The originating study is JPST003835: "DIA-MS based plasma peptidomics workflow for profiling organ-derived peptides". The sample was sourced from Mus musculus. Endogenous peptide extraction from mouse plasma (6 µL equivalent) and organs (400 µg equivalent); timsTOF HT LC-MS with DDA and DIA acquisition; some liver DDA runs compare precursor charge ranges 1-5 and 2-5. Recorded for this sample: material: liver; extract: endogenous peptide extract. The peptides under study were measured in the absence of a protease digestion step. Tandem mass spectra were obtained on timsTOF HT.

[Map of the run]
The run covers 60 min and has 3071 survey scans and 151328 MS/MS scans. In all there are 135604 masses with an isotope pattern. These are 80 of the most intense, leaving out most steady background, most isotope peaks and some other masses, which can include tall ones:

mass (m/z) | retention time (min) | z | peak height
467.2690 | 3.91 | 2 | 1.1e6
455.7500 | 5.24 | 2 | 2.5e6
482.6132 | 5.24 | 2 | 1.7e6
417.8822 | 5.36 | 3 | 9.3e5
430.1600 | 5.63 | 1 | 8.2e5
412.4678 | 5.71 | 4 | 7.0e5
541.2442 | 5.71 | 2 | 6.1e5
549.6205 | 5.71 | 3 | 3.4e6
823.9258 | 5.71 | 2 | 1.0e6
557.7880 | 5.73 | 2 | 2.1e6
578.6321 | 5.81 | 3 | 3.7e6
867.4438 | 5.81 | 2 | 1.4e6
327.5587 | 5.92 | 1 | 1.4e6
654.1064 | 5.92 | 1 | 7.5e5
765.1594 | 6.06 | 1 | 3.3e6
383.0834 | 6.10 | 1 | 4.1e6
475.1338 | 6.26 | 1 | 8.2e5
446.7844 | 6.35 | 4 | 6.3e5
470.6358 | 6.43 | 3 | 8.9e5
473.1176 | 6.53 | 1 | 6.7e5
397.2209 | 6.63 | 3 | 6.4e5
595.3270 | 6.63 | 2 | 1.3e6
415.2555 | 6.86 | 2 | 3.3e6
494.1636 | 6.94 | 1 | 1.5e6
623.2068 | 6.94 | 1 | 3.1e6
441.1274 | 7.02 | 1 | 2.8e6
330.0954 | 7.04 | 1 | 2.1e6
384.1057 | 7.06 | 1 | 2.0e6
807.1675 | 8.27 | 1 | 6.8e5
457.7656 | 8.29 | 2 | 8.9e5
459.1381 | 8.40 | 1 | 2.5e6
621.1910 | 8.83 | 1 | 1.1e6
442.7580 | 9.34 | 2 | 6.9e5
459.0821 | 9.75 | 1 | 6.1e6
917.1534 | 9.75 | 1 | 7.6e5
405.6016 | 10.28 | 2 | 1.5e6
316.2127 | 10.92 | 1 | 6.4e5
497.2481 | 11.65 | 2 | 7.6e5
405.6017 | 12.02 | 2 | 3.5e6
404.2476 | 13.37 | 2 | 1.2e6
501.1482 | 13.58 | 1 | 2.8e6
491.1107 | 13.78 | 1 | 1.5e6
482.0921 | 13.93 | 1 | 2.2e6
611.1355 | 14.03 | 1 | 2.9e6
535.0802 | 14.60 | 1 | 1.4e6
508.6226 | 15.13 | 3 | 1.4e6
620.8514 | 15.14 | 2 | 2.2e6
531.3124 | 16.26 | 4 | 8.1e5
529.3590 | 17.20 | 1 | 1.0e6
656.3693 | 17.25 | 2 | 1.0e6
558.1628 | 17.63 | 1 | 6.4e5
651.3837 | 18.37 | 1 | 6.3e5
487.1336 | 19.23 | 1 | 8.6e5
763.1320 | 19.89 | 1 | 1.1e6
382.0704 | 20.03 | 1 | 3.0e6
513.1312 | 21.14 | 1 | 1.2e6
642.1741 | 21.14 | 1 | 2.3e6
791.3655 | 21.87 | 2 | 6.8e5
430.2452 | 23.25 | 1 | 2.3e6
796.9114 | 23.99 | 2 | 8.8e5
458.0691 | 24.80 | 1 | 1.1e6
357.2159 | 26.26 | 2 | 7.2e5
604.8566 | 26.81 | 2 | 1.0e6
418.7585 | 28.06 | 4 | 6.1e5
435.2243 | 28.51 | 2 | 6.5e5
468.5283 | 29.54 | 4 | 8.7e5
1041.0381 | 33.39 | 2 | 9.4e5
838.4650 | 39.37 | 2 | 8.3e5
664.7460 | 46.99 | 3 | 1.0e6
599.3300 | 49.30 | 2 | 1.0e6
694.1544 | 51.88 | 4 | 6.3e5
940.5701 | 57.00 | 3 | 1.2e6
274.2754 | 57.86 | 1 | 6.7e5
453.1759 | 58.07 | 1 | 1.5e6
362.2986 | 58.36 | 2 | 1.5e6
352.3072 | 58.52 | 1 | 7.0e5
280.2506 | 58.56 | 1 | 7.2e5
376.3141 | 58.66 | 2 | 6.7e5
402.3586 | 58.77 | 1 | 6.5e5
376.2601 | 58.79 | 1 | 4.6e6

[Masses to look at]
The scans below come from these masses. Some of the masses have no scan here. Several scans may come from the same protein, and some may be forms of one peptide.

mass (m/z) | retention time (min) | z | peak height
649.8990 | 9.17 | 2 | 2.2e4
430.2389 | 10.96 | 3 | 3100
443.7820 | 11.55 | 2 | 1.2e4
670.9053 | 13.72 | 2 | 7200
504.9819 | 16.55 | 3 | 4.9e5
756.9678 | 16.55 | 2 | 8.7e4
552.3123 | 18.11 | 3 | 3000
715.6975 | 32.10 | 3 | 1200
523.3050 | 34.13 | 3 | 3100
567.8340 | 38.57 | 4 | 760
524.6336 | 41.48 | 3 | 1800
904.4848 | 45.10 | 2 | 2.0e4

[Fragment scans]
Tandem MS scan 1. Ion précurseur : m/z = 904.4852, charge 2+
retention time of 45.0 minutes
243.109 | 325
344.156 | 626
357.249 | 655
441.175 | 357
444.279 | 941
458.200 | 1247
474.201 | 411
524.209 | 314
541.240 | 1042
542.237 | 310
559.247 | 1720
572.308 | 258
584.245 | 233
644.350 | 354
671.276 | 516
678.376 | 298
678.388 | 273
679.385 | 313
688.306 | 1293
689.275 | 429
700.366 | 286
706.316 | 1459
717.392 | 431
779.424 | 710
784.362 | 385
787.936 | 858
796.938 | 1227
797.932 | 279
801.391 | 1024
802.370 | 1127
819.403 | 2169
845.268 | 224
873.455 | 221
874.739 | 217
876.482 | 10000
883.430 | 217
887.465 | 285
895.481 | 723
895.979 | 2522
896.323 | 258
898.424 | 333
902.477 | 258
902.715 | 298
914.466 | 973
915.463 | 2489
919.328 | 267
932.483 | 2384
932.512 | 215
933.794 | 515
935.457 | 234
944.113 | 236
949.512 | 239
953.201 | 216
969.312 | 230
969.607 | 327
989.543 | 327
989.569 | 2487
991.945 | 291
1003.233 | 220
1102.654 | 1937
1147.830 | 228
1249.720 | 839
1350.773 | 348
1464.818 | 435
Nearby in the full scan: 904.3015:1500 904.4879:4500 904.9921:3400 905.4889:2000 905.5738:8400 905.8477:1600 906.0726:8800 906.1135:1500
Assigned peaks:
- y3, 357.249
- y4, 444.279
- y6, 678.388
- y7, 779.424
- y8, 876.482
- y9, 989.569
- y10, 1102.654
- y11, 1249.720
- y12, 1350.773
- y13, 1464.818
- y14 2+, 796.938
- b3, 344.156
- b4, 458.200
- b5, 559.247
- b6, 706.316
- b7, 819.403
- b8, 932.483
- y14-H2O 2+, 787.936
- b4-NH3, 441.175
- b5-H2O, 541.240
- b6-H2O, 688.306
- b7-H2O, 801.391
- b7-NH3, 802.370
- b8-H2O, 914.466
- b8-NH3, 915.463
- prec-H2O 2+, 895.481
- prec-NH3 2+, 895.979
- int. QN, 243.109
Best match: SQQNTFLIPTSFSPLK
Certainty: very strong

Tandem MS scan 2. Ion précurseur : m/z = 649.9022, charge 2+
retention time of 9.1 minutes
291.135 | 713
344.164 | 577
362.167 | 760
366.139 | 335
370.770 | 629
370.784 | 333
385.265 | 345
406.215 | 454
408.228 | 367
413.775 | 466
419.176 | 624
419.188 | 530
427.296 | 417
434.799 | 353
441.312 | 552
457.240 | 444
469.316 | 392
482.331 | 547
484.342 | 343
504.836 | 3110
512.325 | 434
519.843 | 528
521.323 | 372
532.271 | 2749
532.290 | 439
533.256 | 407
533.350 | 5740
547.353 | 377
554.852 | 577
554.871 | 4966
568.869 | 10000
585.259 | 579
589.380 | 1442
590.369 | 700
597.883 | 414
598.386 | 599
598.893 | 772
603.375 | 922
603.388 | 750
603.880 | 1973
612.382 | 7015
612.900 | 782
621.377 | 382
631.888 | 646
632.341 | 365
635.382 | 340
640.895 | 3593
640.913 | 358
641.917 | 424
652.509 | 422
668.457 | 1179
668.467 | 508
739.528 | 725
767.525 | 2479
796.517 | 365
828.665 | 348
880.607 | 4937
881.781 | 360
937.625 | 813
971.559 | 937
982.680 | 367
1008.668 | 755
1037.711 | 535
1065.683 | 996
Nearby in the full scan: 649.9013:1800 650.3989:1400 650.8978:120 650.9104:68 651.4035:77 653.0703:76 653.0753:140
Assigned peaks:
- y5, 362.167
- y6, 419.188
- y7, 532.271
- y11, 971.559
- b6, 668.457
- b7, 767.525
- b8, 880.607
- b9, 937.625
- b9 2+, 469.316
- b10, 1008.668
- b10 2+, 504.836
- b11, 1065.683
- b11 2+, 533.350
- b12 2+, 568.869
- b13 2+, 612.382
- b13-H2O 2+, 603.375
- a7, 739.528
- prec-H2O 2+, 640.895
Best match: AKKRIAVIGAGASG
Certainty: very strong

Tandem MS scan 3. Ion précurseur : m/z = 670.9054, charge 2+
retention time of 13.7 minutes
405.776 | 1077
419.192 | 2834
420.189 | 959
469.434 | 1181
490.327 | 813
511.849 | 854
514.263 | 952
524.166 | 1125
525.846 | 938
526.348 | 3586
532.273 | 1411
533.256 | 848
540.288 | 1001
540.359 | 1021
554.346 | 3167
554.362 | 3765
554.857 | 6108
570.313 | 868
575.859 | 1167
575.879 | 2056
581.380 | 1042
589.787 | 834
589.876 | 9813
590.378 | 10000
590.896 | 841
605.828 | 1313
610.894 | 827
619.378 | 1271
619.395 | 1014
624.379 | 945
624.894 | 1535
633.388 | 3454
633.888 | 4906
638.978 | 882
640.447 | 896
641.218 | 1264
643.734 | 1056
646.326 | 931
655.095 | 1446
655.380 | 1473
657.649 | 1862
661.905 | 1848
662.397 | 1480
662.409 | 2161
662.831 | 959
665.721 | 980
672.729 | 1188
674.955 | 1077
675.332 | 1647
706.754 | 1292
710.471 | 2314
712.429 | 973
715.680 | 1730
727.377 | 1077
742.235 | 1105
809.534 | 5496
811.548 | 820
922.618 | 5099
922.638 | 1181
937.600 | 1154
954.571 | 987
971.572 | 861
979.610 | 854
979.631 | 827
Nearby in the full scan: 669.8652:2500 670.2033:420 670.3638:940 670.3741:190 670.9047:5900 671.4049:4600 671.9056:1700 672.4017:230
Compared with scan 2, this peptide measures about 42.01 Da heavier. Recurring here: that scan's y6, y7 and y11. Shifted by that mass, divided by the ion's charge: that scan's b6 to 710.471, b7 to 809.534, b8 to 922.618, b9 to 979.631, b9 2+ to 490.327.
Assigned peaks:
- y6, 419.192
- y7, 532.273
- y11, 971.572
- b4, 526.348
- b6, 710.471
- b7, 809.534
- b8, 922.618
- b9, 979.631
- b9 2+, 490.327
- b10 2+, 525.846
- b11 2+, 554.346
- b12 2+, 589.876
- b13 2+, 633.388
- y7-H2O, 514.263
- b13-H2O 2+, 624.379
- prec-H2O 2+, 661.905
- prec-NH3 2+, 662.397
- b12 2+ iso1, 590.378
- b13 2+ iso1, 633.888
- prec-H2O 2+ iso1, 662.409
Best match: (+42.01)-AKKRIAVIGAGASG
Certainty: very strong

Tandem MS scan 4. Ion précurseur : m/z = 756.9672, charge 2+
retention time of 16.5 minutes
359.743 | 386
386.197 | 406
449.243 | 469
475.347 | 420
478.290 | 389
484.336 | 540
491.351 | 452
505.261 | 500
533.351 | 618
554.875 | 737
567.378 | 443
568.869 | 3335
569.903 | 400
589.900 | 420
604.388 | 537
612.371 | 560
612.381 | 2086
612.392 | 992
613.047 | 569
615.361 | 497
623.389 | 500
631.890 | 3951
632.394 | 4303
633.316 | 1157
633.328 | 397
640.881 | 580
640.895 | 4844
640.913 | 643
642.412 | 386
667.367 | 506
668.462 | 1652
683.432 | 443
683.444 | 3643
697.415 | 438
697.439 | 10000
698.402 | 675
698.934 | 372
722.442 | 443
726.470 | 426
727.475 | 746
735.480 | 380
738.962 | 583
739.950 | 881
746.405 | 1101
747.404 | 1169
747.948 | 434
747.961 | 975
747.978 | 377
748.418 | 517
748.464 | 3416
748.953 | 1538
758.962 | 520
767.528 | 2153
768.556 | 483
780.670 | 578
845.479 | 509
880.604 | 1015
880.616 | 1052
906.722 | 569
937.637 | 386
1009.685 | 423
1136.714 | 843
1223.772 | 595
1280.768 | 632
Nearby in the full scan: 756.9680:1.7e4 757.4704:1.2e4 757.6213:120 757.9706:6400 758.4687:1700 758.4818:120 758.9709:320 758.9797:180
Relative to scan 2, the neutral mass is about 214.13 Da heavier. Shared peaks include that scan's b6, b7, b8, b9, b11 2+, b12 2+ and b13 2+. Shifted by that mass: scan 2's y6 to 633.316 (y8 here), y7 to 746.405 (y9 here).
Assigned peaks:
- y6, 505.261
- y8, 633.316
- y9, 746.405
- y10, 845.479
- b4, 484.336
- b6, 668.462
- b7, 767.528
- b8, 880.604
- b9, 937.637
- b11 2+, 533.351
- b12, 1136.714
- b12 2+, 568.869
- b13, 1223.772
- b13 2+, 612.381
- b14, 1280.768
- b14 2+, 640.895
- b15 2+, 697.439
- b14-H2O 2+, 631.890
- prec-H2O 2+, 747.961
- prec-NH3 2+, 748.464
- b14-H2O 2+ iso1, 632.394
Best match: AKKRIAVIGAGASGLT
Certainty: very strong

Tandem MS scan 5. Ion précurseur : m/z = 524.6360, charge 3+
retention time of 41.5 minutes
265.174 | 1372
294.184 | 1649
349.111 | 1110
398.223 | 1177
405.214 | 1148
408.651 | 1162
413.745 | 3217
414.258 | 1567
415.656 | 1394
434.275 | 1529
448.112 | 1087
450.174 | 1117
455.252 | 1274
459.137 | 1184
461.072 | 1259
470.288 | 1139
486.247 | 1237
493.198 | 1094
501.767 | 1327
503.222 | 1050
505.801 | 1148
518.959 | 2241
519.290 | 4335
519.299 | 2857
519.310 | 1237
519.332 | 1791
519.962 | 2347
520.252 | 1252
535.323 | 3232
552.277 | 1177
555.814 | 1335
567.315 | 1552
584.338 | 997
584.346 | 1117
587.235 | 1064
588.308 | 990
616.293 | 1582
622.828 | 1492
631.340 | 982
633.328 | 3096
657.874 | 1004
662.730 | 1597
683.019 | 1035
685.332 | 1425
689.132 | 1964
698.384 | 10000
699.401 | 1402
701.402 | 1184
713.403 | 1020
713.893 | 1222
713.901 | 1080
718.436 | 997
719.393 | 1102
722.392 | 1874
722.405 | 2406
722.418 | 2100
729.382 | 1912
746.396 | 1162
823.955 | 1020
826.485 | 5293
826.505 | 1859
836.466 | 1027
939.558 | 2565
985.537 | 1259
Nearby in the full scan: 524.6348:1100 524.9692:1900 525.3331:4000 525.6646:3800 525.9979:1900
Assigned peaks:
- y2, 294.184
- y4, 535.323
- y5, 698.384
- y6, 826.485
- y6 2+, 413.745
- y7, 939.558
- y7 2+, 470.288
- y9 2+, 584.346
- y10 2+, 657.874
- y11 2+, 722.392
- b3, 405.214
- b5, 633.328
- b6, 746.396
- b8 2+, 519.290
- b11 2+, 713.403
- y11-NH3 2+, 713.893
- b4-NH3, 503.222
- b5-NH3, 616.293
- b6-NH3, 729.382
- b9-NH3 2+, 567.315
- b10-NH3 2+, 631.340
- prec-NH3 3+, 518.959
- b11 2+ iso1, 713.901
Best match: KEFDLLKYIQFK
Certainty: very strong

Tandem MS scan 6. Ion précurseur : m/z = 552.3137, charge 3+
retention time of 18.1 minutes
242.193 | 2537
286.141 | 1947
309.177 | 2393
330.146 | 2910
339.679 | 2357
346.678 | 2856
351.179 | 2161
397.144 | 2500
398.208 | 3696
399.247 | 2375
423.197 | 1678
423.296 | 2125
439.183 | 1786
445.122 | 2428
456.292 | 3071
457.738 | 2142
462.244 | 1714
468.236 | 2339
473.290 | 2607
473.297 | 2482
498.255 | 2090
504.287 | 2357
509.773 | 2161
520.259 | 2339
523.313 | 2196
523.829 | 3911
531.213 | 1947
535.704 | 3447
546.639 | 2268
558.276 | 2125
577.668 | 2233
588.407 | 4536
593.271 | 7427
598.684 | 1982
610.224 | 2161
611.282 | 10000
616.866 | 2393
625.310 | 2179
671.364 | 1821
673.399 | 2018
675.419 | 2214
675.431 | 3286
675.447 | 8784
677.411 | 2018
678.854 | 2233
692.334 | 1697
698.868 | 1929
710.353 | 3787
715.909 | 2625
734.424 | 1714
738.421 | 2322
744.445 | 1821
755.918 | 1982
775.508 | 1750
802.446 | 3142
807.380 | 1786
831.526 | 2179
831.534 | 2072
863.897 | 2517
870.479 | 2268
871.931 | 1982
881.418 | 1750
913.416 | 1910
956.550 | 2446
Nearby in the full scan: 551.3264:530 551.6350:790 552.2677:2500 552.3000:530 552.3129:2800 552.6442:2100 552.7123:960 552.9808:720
Assigned peaks:
- y5, 588.407
- y6, 675.447
- y8, 831.526
- y9 2+, 473.290
- y12 2+, 616.866
- b4, 423.197
- b6, 611.282
- b7, 710.353
- b9, 881.418
- b6-H2O, 593.271
- b7-H2O, 692.334
- b7-H2O 2+, 346.678
- prec-NH3 3+, 546.639
- int. AVD, 286.141
Best match: HAVDTSVNGVSIKSLK
Certainty: strong

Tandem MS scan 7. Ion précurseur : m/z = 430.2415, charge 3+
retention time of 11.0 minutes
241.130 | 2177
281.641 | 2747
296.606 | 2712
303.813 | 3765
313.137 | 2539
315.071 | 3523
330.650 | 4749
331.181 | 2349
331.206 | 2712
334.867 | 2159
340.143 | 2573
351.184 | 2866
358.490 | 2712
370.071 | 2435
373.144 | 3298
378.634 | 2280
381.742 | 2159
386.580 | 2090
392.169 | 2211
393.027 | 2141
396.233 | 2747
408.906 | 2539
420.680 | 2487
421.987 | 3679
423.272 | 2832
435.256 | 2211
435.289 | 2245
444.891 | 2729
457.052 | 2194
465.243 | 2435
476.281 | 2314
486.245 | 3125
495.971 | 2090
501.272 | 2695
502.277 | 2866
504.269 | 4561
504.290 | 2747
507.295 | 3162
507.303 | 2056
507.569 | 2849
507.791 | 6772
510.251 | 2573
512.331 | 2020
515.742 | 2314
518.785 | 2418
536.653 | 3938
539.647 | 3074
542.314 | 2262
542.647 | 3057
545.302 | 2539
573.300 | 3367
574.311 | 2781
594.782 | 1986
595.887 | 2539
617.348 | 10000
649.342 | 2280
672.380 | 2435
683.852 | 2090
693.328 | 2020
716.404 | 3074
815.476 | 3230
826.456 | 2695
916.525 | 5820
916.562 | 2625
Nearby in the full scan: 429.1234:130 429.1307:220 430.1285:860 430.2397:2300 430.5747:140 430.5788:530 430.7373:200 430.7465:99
Assigned peaks:
- y5, 617.348
- y6, 716.404
- y7, 815.476
- y8, 916.525
- y9 2+, 507.295
- b5, 573.300
- b6, 672.380
- y4-H2O, 486.245
- prec-CH4SO 3+, 408.906
Best match: M(+15.99)KPTVVLHGYK
Certainty: strong

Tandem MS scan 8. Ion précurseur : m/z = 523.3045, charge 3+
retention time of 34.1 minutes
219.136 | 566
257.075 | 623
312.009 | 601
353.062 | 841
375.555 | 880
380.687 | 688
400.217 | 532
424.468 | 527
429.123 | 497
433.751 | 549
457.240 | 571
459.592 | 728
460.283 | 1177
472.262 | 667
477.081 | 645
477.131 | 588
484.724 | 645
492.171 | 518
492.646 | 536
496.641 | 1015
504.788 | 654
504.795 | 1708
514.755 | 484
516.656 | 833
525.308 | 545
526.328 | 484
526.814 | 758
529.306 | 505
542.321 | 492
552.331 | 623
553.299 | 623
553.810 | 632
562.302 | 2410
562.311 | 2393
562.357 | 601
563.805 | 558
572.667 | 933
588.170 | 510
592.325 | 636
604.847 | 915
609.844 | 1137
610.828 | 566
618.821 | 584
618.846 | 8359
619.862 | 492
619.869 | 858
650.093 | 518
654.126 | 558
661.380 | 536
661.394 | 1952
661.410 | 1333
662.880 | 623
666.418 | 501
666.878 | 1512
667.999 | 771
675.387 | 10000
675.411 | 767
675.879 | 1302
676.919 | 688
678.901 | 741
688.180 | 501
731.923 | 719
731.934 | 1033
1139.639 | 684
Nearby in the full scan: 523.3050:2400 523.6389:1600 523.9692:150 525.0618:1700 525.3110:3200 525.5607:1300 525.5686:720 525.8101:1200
Assigned peaks:
- y2, 219.136
- b9 2+, 504.788
- b10 2+, 562.302
- b11 2+, 618.846
- b12 2+, 675.387
- b13 2+, 731.934
- y5-H2O, 542.321
- b10-H2O 2+, 553.299
- b11-H2O 2+, 609.844
- b12-NH3 2+, 666.878
Best match: RVGKHGYPIDLLLS
Certainty: strong

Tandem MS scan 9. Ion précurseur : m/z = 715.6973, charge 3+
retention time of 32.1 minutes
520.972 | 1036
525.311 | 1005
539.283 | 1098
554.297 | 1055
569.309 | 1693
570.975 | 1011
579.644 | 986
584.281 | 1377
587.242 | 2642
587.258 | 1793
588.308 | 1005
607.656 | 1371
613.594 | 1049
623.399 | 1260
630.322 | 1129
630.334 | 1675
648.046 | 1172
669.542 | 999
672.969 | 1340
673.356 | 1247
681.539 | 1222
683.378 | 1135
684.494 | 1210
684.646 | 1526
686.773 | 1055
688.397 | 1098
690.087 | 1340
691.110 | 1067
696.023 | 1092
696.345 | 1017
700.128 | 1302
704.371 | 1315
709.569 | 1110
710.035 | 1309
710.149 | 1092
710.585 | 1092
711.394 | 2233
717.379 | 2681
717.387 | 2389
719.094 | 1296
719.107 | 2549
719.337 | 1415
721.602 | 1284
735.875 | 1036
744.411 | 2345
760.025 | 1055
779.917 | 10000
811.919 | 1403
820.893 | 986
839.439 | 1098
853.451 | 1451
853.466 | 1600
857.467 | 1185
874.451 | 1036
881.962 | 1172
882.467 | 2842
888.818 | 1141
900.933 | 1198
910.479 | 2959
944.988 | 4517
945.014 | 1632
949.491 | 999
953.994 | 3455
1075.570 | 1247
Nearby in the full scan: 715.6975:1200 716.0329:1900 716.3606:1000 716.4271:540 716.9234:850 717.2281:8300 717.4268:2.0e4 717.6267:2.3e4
Assigned peaks:
- y6, 587.242
- y14 2+, 696.345
- b14 2+, 744.411
- b15 2+, 779.917
- b16 2+, 853.451
- b17 2+, 881.962
- b18 2+, 910.479
- b19 2+, 953.994
- b14-NH3 2+, 735.875
- b19-H2O 2+, 944.988
Best match: ALRQDLGVHDAPTIAFGGSYG
Certainty: strong

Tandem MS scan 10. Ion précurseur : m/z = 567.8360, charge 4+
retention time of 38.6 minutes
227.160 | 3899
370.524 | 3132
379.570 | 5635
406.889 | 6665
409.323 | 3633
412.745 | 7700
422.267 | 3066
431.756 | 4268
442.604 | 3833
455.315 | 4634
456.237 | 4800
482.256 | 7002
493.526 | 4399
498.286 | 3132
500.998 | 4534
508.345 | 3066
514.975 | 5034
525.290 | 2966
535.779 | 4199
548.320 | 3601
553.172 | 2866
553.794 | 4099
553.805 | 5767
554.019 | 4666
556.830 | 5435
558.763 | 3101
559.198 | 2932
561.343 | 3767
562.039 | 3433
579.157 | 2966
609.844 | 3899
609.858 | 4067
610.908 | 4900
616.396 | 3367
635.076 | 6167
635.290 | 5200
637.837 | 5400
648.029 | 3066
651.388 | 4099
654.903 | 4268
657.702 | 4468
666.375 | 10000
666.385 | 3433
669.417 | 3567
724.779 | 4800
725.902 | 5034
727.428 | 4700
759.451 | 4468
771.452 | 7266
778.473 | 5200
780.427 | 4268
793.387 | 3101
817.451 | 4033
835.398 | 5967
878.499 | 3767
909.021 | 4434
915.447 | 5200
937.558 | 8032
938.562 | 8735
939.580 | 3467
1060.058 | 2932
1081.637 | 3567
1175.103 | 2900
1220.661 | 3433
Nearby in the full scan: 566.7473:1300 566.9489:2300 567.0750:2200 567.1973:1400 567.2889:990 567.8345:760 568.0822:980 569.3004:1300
Assigned peaks:
- y7, 835.398
- y8 2+, 482.256
- y11 2+, 609.844
- y11 3+, 406.889
- y12 2+, 666.375
- y14 2+, 771.452
- y15 3+, 548.320
- y16 2+, 878.499
- b7, 727.428
- b8 2+, 412.745
- b9, 937.558
- b18-NH3 2+, 938.562
- int. PLSSL, 498.286
- int. PLILA, 508.345
Best match: KPLSSLTPLILAAKEAMKSNR
Certainty: strong

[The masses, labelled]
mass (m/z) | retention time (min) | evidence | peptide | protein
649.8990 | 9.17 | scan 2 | AKKRIAVIGAGASG | Fmo5
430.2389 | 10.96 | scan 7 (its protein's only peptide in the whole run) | M(+15.99)KPTVVLHGYK | Cyp2c70 (rests on one peptide)
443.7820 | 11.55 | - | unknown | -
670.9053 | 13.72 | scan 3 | (+42.01)-AKKRIAVIGAGASG | Fmo5
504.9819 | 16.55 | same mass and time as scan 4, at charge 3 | AKKRIAVIGAGASGLT | Fmo5
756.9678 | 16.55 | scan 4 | AKKRIAVIGAGASGLT | Fmo5
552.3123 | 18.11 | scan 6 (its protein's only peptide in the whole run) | HAVDTSVNGVSIKSLK | Itih1 (rests on one peptide)
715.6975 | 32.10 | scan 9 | ALRQDLGVHDAPTIAFGGSYG | Dpp7
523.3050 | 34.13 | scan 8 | RVGKHGYPIDLLLS | Fmo5
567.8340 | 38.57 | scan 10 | KPLSSLTPLILAAKEAMKSNR | Pak2
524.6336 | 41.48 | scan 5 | KEFDLLKYIQFK | Fmo5
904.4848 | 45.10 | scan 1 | SQQNTFLIPTSFSPLK | Nipsnap3b

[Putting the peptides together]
- Scans 2, 3, 4, 5 and 8: 4 peptides of Flavin-containing monooxygenase 5 (Fmo5, P97872). These scans cover residues 2-17, 97-108 and 224-237 of its 533 residues.